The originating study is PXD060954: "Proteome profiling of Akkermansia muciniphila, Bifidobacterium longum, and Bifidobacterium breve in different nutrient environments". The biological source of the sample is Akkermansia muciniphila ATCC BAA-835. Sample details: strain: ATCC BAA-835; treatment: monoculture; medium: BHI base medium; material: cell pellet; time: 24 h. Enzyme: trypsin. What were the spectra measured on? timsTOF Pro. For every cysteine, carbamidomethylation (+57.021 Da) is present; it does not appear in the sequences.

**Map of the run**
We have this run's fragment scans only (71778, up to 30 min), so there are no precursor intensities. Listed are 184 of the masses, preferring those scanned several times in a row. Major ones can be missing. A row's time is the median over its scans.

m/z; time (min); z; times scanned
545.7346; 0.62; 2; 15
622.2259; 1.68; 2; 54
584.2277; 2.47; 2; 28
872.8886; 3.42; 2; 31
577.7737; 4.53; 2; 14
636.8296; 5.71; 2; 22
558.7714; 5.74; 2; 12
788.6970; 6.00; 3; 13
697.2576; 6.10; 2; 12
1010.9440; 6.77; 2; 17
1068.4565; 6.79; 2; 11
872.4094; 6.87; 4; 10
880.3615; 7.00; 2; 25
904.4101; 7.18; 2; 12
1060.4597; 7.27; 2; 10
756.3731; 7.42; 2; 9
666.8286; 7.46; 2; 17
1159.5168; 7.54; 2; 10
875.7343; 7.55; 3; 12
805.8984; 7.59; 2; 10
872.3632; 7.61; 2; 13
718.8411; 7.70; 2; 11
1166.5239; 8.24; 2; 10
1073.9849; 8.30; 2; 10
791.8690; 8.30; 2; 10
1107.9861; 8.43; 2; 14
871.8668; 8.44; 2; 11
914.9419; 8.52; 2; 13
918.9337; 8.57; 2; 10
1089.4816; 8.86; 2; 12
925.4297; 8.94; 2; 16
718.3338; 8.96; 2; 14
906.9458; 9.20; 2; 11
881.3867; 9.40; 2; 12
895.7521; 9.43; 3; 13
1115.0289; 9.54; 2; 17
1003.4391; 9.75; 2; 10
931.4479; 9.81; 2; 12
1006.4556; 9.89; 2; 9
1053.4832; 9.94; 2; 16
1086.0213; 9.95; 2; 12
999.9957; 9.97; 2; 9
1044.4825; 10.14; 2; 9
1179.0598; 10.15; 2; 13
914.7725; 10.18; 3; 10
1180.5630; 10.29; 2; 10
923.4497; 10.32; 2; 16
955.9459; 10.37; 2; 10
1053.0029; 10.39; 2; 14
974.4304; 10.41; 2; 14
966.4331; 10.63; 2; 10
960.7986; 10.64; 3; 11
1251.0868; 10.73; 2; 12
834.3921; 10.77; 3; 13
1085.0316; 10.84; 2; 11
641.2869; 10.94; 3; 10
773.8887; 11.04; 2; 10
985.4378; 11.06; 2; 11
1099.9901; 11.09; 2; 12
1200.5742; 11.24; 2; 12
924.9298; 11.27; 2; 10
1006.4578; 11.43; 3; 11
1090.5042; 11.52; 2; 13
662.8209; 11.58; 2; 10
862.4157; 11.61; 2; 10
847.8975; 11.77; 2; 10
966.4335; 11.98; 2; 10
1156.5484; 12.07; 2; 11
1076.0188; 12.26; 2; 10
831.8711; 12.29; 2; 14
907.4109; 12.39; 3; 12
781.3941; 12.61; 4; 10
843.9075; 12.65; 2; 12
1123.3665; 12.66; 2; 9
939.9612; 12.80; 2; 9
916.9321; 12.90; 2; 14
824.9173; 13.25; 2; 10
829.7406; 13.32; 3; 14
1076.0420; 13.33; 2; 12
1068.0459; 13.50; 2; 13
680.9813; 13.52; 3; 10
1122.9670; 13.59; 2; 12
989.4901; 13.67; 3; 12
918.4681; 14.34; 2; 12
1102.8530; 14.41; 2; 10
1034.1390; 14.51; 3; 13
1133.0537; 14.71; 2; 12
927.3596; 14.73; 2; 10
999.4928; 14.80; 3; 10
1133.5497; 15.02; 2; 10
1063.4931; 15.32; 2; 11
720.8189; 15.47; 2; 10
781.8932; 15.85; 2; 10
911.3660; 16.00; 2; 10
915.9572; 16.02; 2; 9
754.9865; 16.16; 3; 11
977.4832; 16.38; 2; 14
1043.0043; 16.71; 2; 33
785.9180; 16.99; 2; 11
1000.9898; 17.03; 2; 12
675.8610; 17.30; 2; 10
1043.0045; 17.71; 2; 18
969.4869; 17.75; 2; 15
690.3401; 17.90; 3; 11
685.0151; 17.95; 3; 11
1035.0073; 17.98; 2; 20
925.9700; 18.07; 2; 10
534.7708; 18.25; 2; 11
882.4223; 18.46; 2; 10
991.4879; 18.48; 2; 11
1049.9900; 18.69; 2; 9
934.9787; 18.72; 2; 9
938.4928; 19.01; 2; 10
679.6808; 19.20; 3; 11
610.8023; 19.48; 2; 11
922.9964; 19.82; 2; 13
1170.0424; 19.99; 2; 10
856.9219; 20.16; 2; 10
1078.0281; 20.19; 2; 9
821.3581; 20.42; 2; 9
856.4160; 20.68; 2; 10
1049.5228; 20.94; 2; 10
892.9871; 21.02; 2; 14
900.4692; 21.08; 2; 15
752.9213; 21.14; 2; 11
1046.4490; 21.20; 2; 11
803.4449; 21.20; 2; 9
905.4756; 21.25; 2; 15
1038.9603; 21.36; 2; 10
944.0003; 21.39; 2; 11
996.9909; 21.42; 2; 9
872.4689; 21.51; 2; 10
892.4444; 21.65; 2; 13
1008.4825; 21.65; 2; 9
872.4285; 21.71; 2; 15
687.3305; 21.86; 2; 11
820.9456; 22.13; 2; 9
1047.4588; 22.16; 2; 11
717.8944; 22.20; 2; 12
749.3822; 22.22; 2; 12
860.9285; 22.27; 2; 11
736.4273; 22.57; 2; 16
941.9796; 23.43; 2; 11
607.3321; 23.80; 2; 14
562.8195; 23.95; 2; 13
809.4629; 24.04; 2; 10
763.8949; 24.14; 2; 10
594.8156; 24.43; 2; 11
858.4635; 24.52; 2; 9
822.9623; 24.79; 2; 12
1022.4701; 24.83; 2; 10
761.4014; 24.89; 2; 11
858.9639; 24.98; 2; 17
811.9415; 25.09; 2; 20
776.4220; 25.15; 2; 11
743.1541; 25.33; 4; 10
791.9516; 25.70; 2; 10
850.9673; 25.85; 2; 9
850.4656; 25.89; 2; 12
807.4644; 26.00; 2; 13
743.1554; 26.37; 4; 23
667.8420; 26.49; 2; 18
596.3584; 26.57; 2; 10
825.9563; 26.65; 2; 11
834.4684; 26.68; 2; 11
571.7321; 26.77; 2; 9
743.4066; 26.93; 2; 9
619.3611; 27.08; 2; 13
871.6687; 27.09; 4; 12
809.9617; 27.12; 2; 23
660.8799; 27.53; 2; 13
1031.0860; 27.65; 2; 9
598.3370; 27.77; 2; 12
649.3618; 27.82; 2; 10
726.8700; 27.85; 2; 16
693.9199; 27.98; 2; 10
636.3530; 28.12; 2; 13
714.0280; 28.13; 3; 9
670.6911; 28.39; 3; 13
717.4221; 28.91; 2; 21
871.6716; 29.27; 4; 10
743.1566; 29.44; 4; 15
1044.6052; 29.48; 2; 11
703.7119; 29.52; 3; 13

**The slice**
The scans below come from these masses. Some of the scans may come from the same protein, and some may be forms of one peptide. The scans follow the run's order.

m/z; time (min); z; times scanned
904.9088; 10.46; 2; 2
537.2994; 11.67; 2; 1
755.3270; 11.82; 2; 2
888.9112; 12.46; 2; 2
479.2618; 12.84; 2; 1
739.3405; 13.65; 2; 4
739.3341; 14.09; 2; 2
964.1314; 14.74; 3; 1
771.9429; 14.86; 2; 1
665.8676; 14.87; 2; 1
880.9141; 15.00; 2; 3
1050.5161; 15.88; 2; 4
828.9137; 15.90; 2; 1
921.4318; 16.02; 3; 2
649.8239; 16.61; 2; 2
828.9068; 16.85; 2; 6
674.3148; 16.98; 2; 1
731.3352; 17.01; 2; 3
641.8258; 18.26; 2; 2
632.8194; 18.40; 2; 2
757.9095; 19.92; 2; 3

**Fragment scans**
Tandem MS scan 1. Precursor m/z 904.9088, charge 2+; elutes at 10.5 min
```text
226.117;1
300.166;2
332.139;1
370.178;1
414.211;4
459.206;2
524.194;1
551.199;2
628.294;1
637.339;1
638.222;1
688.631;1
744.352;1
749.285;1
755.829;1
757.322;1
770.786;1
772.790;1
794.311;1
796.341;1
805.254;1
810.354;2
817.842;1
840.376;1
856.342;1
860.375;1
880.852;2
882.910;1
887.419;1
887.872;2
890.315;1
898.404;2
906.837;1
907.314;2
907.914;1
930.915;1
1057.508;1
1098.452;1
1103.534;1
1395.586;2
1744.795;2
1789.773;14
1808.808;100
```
Call: no reliable match

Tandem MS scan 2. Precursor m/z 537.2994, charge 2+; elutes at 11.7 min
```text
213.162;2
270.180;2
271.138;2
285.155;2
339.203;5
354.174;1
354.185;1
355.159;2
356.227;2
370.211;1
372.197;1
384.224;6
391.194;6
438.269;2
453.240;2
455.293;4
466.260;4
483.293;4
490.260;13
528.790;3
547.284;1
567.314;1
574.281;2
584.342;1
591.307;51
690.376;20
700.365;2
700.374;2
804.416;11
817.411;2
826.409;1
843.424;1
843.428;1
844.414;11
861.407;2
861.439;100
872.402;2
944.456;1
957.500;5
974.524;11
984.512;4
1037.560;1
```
Call: VIGNVTVTDR (99%)
Fragment assignments:
y8 861.439
y5 591.307
y6 690.376
y4 490.260
y7 804.416
y8-NH3 844.414
y9 974.524
y3 391.194
b4 384.224
y9-NH3 957.500
a5 455.293
b5 483.293
b5-NH3 466.260
prec-NH3++ 528.790
b3 270.180
y5-NH3 574.281
int IGN 285.155
a4 356.227
int GNV 271.138
b2 213.162
b6-NH3 567.314
y8-H2O 843.428
b6 584.342

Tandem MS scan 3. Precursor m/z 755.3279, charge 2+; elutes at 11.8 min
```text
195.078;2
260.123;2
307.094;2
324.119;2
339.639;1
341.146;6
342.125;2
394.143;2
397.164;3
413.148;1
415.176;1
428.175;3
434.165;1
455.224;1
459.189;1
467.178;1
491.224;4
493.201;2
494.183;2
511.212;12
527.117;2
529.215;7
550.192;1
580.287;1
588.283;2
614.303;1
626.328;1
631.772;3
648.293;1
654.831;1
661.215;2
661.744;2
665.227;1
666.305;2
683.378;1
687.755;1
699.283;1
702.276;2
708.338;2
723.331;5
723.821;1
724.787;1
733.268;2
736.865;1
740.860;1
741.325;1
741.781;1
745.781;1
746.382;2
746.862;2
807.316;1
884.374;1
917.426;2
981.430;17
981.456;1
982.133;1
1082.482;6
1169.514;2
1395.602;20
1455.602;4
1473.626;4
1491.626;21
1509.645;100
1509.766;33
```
Call: NPESTPSW(+31.99)M(+15.99)DVAK (30%)
Fragment assignments:
prec 1509.645
y12 1395.602
y8 981.430
b5-H2O 511.212
b5 529.215
b3 341.146
y9 1082.482
prec-CH4SO++ 723.331
y8++ 491.224
b4 428.175
y8-CH4SO 917.426
b3-NH3 324.119
b2-NH3 195.078
y10 1169.514
y7 884.374
int PSW(+31.99)M(+15.99) 550.192

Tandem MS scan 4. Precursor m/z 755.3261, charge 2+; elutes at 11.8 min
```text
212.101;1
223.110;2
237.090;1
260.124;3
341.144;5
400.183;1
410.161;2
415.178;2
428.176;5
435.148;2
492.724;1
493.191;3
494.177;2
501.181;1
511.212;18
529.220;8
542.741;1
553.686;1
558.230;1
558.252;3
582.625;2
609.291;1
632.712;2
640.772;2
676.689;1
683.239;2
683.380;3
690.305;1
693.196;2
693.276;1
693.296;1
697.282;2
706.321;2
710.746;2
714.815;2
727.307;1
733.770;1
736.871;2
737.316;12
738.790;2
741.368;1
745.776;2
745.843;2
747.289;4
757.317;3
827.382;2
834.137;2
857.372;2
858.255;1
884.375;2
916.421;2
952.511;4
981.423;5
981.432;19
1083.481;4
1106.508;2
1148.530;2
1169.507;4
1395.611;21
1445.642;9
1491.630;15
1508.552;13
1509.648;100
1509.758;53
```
Call: NPESTPSW(+31.99)M(+15.99)DVAK (75%)
Fragment assignments:
prec 1509.648
y12 1395.611
y8 981.432
b5-H2O 511.212
b5 529.220
b3 341.144
b4 428.176
y10 1169.507
int PEST 415.178
y11-H2O++ 640.772
y7 884.375
b4-H2O 410.161
a4 400.183
b2 212.101

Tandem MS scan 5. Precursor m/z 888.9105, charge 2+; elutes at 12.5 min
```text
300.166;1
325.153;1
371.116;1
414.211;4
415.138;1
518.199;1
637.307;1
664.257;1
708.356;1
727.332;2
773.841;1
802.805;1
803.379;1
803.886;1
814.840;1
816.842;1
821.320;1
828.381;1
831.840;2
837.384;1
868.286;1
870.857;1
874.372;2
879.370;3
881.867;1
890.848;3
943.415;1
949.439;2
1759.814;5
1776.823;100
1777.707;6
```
Call: GNKNPESTPSWM(+15.99)DVAK (90%)
Fragment assignments:
prec 1776.823
b4 414.211
y8 949.439
b7 727.332
y14++ iso1 803.886
y14++ 803.379
b8 828.381
b3 300.166

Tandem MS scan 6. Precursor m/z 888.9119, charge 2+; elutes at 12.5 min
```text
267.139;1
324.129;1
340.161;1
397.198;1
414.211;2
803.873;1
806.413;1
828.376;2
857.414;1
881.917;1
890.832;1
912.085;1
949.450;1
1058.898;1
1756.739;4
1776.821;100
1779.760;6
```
The same precursor as scan 5 and at about the same time. Shared peaks include that scan's b4, b8 and y8.
Call: GNKNPESTPSWM(+15.99)DVAK (60%)
Fragment assignments:
prec 1776.821
b4 414.211
b8 828.376
y8 949.450

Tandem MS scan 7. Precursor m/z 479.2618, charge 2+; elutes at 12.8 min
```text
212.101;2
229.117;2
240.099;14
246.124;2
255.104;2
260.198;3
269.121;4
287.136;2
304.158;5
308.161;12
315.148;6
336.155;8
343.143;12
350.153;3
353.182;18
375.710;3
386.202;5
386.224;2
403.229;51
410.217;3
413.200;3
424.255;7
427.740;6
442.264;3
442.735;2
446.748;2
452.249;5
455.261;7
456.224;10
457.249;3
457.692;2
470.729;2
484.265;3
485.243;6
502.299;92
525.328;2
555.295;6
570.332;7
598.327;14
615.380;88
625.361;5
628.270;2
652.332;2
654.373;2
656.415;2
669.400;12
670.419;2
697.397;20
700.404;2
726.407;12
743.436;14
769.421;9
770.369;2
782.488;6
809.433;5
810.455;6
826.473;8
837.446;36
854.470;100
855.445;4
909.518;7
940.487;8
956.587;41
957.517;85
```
Call: unknown

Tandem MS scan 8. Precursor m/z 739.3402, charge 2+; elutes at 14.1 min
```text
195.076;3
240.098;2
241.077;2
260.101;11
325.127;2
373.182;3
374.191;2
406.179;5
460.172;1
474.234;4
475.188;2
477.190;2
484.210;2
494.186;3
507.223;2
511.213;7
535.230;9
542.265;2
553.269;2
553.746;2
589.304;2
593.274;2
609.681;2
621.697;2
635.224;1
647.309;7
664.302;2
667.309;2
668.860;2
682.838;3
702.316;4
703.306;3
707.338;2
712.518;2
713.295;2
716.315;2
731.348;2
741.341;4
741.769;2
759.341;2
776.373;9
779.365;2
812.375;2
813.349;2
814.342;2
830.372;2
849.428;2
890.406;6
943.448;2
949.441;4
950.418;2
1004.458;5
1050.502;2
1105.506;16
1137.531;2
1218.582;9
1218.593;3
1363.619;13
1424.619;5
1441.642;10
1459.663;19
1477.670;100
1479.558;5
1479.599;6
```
Call: NPESTPSWM(+15.99)DVAK (90%)
Fragment assignments:
prec 1477.670
y12 1363.619
b5-H2O 511.213
y8 949.441
b2-NH3 195.076
prec-CH4SO++ 707.338
y10 1137.531
y9 1050.502

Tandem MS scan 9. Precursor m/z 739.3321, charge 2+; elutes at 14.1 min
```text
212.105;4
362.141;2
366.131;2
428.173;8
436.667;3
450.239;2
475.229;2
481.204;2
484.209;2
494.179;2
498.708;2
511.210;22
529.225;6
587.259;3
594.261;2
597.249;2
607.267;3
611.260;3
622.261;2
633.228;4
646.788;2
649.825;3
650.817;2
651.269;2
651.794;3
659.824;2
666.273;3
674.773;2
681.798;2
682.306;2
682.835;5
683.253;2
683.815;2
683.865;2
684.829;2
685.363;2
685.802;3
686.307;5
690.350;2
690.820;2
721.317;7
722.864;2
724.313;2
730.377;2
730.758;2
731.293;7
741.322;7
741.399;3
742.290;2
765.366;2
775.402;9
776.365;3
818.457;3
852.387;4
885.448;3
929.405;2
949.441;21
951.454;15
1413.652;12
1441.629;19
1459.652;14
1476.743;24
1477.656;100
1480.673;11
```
Relative to scan 5, the neutral mass is about 299.16 Da lighter. Recurring here: that scan's y8. Moved by the same mass: that scan's b7 to 428.173 (b4 here), b8 to 529.225 (b5 here).
Call: NPESTPSWM(+15.99)DVAK (99%)
Fragment assignments:
prec 1477.656
b5-H2O 511.210
y8 949.441
b4 428.173
b5 529.225
b2 212.105
y7 852.387
y8-CH4SO 885.448
y8++ 475.229
y12++ 682.306
y6 765.366

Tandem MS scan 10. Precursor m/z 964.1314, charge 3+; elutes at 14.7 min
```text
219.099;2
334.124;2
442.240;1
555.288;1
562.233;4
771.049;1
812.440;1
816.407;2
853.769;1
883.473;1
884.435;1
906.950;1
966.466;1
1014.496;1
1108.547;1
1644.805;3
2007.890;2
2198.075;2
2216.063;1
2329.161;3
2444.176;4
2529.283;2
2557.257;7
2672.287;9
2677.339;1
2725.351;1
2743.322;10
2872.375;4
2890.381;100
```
Call: KAASVHAFAPEPETHAPASQSTLDIDAE (90%)
Fragment assignments:
prec 2890.381
b27 2743.322
b26 2672.287
b25 2557.257
b24 2444.176
y5 562.233
b16 1644.805
b23 2329.161
y2 219.099
y19 2007.890
y3 334.124
b8 812.440
b9 883.473
b20++ 1014.496
b9++ 442.240
b11++ 555.288
b22 2216.063
b18++ 906.950

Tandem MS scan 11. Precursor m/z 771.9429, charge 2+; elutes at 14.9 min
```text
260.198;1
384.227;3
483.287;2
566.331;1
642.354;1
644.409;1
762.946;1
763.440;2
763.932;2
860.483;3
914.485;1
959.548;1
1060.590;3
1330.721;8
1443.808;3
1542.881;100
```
Against scan 2, this peptide measures about 469.29 Da heavier. Recurring here: that scan's b4 and b5. Moved by the same mass: that scan's y3 to 860.483 (y7 here), y4 to 959.548 (y8 here), y5 to 1060.590 (y9 here), y8 to 1330.721 (y12 here), y9 to 1443.808 (y13 here).
Call: VIGNVTVTDRVELK (99%)
Fragment assignments:
prec 1542.881
y12 1330.721
y7 860.483
b4 384.227
y13 1443.808
y9 1060.590
b5 483.287
prec-NH3++ 763.440
y2 260.198
b12++ 642.354
b6-H2O 566.331
y8 959.548
y5 644.409
prec-H2O++ 762.946

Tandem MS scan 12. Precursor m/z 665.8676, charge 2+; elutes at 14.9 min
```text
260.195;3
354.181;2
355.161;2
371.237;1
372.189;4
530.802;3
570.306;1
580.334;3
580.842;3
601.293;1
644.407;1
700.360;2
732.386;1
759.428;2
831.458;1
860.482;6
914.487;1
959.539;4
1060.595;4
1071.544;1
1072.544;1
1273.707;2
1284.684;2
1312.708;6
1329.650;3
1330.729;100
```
Relative to scan 11, this peptide measures about 212.15 Da lighter. The peaks in common include that scan's y2, y5, y7, y8 and y9.
Call: GNVTVTDRVELK (99%)
Fragment assignments:
prec 1330.729
y7 860.482
y9 1060.595
y8 959.539
b4 372.189
y2 260.195
y10++ 580.334
y9++ 530.802
b4-H2O 354.181
b4-NH3 355.161
y11 1273.707
y6 759.428
y5 644.407
b10 iso1 1072.544
b10 1071.544

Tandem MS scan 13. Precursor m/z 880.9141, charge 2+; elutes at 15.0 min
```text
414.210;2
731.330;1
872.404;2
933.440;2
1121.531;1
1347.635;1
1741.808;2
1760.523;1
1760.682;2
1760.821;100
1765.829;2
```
Call: GNKNPESTPSWMDVAK (90%)
Fragment assignments:
prec 1760.821
b4 414.210
prec-NH3++ 872.404
y8 933.440
y13++ 731.330
y12 1347.635
y10 1121.531

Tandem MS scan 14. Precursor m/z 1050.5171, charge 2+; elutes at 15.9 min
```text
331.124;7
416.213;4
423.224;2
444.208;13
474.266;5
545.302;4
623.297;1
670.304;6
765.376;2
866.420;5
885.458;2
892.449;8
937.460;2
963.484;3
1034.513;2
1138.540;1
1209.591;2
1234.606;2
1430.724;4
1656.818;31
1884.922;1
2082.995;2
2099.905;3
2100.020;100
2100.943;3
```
Call: SQDIPEPVAEAAPSYAPTTR (99%)
Fragment assignments:
prec 2100.020
y16 1656.818
b4 444.208
y8 892.449
b3 331.124
b6 670.304
y4 474.266
b8 866.420
a4 416.213
y5 545.302
y14 1430.724
y9 963.484
int PEPV 423.224
b9 937.460
y17++ 885.458
y10 1034.513
y12 1234.606
y18 1884.922

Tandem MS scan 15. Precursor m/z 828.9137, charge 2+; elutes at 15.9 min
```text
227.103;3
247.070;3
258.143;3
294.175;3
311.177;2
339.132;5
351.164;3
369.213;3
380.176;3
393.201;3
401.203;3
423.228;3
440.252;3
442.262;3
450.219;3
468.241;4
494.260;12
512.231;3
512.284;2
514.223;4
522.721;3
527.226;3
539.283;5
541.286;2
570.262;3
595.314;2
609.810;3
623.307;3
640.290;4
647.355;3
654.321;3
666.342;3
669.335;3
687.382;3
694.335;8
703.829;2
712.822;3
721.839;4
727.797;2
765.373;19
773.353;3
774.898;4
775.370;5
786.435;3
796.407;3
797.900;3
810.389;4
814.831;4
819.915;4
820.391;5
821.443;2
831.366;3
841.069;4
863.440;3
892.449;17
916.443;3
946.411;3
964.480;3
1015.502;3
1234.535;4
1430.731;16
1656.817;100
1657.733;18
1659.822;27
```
Compared with scan 14, the neutral mass is about 443.21 Da lighter. Recurring here: that scan's y8 and y14. Moved by the same mass: scan 14's b6 to 227.103 (b2 here), b9 to 494.260 (b5 here).
Call: PEPVAEAAPSYAPTTR (65%)
Fragment assignments:
prec 1656.817
b8 765.373
y8 892.449
y14 1430.731
b5 494.260
b7 694.335
int PVAEAA 539.283
prec-NH3++ 820.391
int PVAEA 468.241
prec-H2O++ 819.915
a7 666.342
b6 623.307
b2 227.103
b4 423.228

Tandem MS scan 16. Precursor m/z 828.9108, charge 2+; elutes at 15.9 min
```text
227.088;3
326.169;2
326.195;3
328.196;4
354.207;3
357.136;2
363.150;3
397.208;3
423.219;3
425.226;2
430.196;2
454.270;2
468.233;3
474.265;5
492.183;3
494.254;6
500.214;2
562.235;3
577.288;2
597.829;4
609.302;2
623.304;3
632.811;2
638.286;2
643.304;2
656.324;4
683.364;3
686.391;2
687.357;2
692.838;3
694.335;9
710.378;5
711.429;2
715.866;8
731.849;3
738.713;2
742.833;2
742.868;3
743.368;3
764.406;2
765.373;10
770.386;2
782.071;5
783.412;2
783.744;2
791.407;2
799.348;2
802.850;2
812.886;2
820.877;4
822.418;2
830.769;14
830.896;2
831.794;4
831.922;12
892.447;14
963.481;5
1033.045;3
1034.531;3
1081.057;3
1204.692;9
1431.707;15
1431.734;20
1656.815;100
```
Compared with scan 14, this peptide measures about 443.21 Da lighter. Shared peaks include that scan's y4, y8, y9 and y10. Shifted by that mass: that scan's b8 to 423.219 (b4 here), b9 to 494.254 (b5 here).
Call: PEPVAEAAPSYAPTTR (90%)
Fragment assignments:
prec 1656.815
y8 892.447
b8 765.373
b7 694.335
y14++ 715.866
b5 494.254
y9 963.481
y4 474.265
b6 623.304
b4 423.219
y10 1034.531
y12-NH3++ 609.302

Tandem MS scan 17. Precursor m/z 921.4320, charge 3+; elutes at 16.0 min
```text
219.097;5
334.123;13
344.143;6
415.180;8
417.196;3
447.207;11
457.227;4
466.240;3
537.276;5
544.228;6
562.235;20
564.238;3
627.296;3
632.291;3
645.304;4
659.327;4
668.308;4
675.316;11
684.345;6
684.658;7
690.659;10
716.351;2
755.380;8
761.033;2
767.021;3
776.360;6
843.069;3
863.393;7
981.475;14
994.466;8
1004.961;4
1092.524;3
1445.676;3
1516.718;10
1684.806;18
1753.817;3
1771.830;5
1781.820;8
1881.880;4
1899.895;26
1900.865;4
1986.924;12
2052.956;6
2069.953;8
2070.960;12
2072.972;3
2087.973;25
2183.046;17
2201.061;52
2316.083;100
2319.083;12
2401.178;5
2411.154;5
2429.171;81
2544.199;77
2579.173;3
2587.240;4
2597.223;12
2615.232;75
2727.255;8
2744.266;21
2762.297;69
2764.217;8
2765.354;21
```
Against scan 10, this peptide measures about 128.10 Da lighter. Shared peaks include that scan's y2, y3 and y5. Shifted by that mass: scan 10's b8 to 684.345 (b7 here), b9 to 755.380 (b8 here), b16 to 1516.718 (b15 here), b22 to 2087.973 (b21 here), b23 to 2201.061 (b22 here).
Call: AASVHAFAPEPETHAPASQSTLDIDAE (99%)
Fragment assignments:
b23 2316.083
b24 2429.171
b25 2544.199
b26 2615.232
prec 2762.297
b22 2201.061
b19 1899.895
b21 2087.973
y5 562.235
b17 1684.806
b22-H2O 2183.046
b10 981.475
y3 334.123
b20 1986.924
b21-NH3 2070.960
b26-H2O 2597.223
y4 447.207
y6 675.316
b15 1516.718
b8 755.380
int DIDA 415.180
b21-H2O 2069.953
y17 1781.820
y8 863.393
b7 684.345
y7 776.360
int DID 344.143
y5-H2O 544.228
a24 2401.178
y2 219.097
b24-H2O 2411.154
b18 1771.830
b6 537.276
a26 2587.240
int LDID 457.227
b19-H2O 1881.880
b22-NH3++ 1092.524
b14 1445.676
b18-H2O 1753.817
b5 466.240
int STLD 417.196

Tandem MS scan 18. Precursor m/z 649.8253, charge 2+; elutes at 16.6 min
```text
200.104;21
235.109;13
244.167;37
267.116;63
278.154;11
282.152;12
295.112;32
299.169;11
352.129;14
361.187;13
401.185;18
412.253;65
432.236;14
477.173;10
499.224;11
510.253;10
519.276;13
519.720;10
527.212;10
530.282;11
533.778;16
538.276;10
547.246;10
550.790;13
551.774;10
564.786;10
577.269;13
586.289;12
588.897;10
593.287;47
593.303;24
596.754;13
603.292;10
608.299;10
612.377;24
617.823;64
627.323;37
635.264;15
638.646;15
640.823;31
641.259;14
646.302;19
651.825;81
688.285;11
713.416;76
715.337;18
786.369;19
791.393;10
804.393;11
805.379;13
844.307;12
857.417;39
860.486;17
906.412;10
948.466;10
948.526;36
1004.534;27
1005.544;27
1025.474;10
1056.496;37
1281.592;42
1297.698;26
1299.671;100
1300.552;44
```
Call: M(+15.99)FGSFTTVPAPK (99%)
Fragment assignments:
y7 713.416
y4 412.253
prec-CH4SO++ 617.823
a2 267.116
y2 244.167
b2 295.112
prec-H2O++ 640.823
y10 iso1 1005.544
y10 1004.534
y6 612.377
y8 860.486
b3 352.129

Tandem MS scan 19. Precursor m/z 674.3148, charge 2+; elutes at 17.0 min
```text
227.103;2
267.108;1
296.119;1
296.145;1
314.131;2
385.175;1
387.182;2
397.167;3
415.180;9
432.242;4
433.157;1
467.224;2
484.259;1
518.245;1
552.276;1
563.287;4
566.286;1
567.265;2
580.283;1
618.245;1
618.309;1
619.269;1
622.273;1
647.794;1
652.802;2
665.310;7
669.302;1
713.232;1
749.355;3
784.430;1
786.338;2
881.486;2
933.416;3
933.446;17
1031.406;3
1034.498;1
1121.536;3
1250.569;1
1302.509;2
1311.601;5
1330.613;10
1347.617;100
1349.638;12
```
Call: PESTPSWMDVAK (99%)
Fragment assignments:
prec 1347.617
y8 933.446
b4 415.180
prec-H2O++ 665.310
y4 432.242
y5 563.287
y10 1121.536
b9 1031.406
b4-H2O 397.167
y6 749.355
b3 314.131
b2 227.103
y8++ 467.224
y11 1250.569
y9 1034.498
b3-H2O 296.119

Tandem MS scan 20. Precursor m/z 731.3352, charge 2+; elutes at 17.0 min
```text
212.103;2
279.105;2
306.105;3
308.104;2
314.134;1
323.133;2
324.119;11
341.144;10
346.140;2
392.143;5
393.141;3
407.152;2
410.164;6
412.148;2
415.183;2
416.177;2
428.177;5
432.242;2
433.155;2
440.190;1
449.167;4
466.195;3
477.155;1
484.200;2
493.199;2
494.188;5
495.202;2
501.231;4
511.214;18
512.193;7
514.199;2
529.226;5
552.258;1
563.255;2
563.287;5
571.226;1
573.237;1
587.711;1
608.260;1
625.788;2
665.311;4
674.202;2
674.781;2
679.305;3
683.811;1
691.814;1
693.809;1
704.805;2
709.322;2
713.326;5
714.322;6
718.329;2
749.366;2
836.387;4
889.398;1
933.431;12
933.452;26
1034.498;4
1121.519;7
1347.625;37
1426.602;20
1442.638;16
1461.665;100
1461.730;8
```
Compared with scan 9, this peptide measures about 15.99 Da lighter. Shared peaks include scan 9's b2, b4 and b5. Shifted by that mass: that scan's y6 to 749.366, y7 to 836.387, y8 to 933.452.
Call: NPESTPSWMDVAK (99%)
Fragment assignments:
prec 1461.665
y12 1347.625
y8 933.452
b5-H2O 511.214
b3-NH3 324.119
b3 341.144
y10 1121.519
b5-NH3 512.193
b4-H2O 410.164
b5 529.226
b4 428.177
y5 563.287
y9 1034.498
a5 501.231
y7 836.387
y12-H2O++ 665.311
y6 749.366
b2 212.103
b3-H2O 323.133
int PEST 415.183
y11++ 625.788
int WMD 433.155
y4 432.242
y10-H2O++ 552.258
int PES 314.134
b6-H2O 608.260

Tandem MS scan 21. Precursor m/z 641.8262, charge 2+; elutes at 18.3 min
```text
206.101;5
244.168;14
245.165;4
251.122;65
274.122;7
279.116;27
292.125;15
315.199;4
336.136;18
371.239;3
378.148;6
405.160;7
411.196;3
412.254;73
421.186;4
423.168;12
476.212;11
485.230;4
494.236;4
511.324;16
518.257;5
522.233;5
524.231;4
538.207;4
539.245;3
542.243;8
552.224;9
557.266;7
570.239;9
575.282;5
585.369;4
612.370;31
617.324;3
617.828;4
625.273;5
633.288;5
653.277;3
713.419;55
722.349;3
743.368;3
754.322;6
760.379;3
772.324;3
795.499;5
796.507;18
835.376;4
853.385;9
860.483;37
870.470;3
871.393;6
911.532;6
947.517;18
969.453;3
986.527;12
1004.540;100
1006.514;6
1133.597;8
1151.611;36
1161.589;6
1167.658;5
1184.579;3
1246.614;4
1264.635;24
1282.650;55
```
Against scan 18, this peptide measures about 16.00 Da lighter. Shared peaks include that scan's y2, y4, y6, y7, y8 and y10. Moved by the same mass: that scan's b2 to 279.116, b3 to 336.136.
Call: MFGSFTTVPAPK (99%)
Fragment assignments:
y10 1004.540
y4 412.254
a2 251.122
y7 713.419
prec 1282.650
y8 860.483
y11 1151.611
y6 612.370
b2 279.116
y9 947.517
b3 336.136
y5 511.324
y2 244.168
y10-H2O 986.527
b4 423.168
b5 570.239
b5-H2O 552.224
b8-H2O 853.385
y11-H2O 1133.597
a5 542.243
b4-H2O 405.160
b7-H2O 754.322
b8 871.393
y3 315.199
b6-H2O 653.277
b7 772.324

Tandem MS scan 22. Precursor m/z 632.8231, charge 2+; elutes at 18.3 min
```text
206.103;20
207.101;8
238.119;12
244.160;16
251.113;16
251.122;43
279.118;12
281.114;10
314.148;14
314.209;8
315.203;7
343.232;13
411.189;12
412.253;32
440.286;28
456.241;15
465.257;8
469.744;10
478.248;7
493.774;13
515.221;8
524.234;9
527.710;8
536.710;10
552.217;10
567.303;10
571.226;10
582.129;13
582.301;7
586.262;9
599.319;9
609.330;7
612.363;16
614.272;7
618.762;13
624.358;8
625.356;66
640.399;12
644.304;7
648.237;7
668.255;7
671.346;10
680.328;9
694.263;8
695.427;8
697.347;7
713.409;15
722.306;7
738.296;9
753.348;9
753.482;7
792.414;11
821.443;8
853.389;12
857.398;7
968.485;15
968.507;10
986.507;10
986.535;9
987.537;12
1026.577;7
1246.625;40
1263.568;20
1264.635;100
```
Compared with scan 21, this peptide measures about 18.01 Da lighter. Shared peaks include that scan's b2, y3, y4, y6 and y7. Shifted by that mass: that scan's b8 to 853.389, y10 to 986.535.
Call: MFGS(-18.01)FTTVPAPK (80%)
Fragment assignments:
prec 1264.635
a2 251.122
y4 412.253
y6 612.363
y7 713.409
y10++ 493.774
b2 279.118
b8 853.389
y10-H2O 968.507
b5 552.217
y11++ 567.303
y10 986.535
a5 524.234
y9++ 465.257
y3 315.203

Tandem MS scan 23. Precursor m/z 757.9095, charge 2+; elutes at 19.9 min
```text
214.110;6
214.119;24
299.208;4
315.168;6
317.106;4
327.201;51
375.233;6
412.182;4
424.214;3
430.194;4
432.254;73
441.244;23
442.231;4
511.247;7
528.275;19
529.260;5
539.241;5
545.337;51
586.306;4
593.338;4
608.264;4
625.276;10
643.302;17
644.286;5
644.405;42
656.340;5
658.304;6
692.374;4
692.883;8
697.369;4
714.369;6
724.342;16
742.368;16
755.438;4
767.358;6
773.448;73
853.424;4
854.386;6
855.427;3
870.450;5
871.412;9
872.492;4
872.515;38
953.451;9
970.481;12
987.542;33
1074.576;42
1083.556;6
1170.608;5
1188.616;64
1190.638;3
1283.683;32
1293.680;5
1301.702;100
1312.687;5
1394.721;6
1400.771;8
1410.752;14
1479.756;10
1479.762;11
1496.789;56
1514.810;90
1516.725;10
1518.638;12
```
Call: NVLNSDVEVIGSLR (99%)
Fragment assignments:
y12 1301.702
prec 1514.810
y7 773.448
y4 432.254
y11 1188.616
b3 327.201
y5 545.337
y6 644.405
y10 1074.576
y8 872.515
y9 987.542
y12-H2O 1283.683
b2 214.119
b4 441.244
b5 528.275
b6 643.302
b7 742.368
b9 970.481
b9-NH3 953.451
b8 871.412
y13 1400.771
b5-NH3 511.247
b10 1083.556
b8-NH3 854.386
y3 375.233
y11-H2O 1170.608
int LNSD 430.194
y13-NH3++ 692.374
y7-H2O 755.438
int NSD 317.106
a3 299.208
b4-NH3 424.214

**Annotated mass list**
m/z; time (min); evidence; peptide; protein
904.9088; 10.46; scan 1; no label; -
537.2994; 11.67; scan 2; VIGNVTVTDR; Polymer-forming cytoskeletal protein (B2UL03)
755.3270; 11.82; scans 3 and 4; NPESTPSW(+31.99)M(+15.99)DVAK (uncertain); Polymer-forming cytoskeletal protein (B2UL03), if the peptide is right
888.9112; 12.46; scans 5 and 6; GNKNPESTPSWM(+15.99)DVAK; Polymer-forming cytoskeletal protein (B2UL03)
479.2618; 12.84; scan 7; no label; -
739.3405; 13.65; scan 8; NPESTPSWM(+15.99)DVAK; Polymer-forming cytoskeletal protein (B2UL03)
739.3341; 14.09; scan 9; NPESTPSWM(+15.99)DVAK; Polymer-forming cytoskeletal protein (B2UL03)
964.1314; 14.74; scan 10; KAASVHAFAPEPETHAPASQSTLDIDAE; Polymer-forming cytoskeletal protein (B2UL03)
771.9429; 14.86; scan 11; VIGNVTVTDRVELK; Polymer-forming cytoskeletal protein (B2UL03)
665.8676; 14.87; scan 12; GNVTVTDRVELK; Polymer-forming cytoskeletal protein (B2UL03)
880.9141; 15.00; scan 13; GNKNPESTPSWMDVAK; Polymer-forming cytoskeletal protein (B2UL03)
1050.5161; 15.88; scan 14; SQDIPEPVAEAAPSYAPTTR; Polymer-forming cytoskeletal protein (B2UL03)
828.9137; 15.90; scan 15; PEPVAEAAPSYAPTTR (uncertain); Polymer-forming cytoskeletal protein (B2UL03), if the peptide is right
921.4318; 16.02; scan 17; AASVHAFAPEPETHAPASQSTLDIDAE; Polymer-forming cytoskeletal protein (B2UL03)
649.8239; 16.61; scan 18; M(+15.99)FGSFTTVPAPK; Polymer-forming cytoskeletal protein (B2UL03)
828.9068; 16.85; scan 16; PEPVAEAAPSYAPTTR; Polymer-forming cytoskeletal protein (B2UL03)
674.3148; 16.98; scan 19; PESTPSWMDVAK; Polymer-forming cytoskeletal protein (B2UL03)
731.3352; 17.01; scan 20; NPESTPSWMDVAK; Polymer-forming cytoskeletal protein (B2UL03)
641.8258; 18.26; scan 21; MFGSFTTVPAPK; Polymer-forming cytoskeletal protein (B2UL03)
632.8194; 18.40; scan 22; MFGS(-18.01)FTTVPAPK (uncertain); Polymer-forming cytoskeletal protein (B2UL03), if the peptide is right
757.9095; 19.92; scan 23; NVLNSDVEVIGSLR; Polymer-forming cytoskeletal protein (B2UL03)

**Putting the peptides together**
- Scans 2, 5, 8, 9, 10, 11, 12, 13, 14, 16, 17, 18, 19, 20, 21 and 23: 12 peptides of Polymer-forming cytoskeletal protein (Amuc_1454, B2UL03). These scans cover residues 1-48, 55-68, 112-125 and 168-195 of its 195 residues. Scans 3, 4, 6, 15 and 22 may belong here too.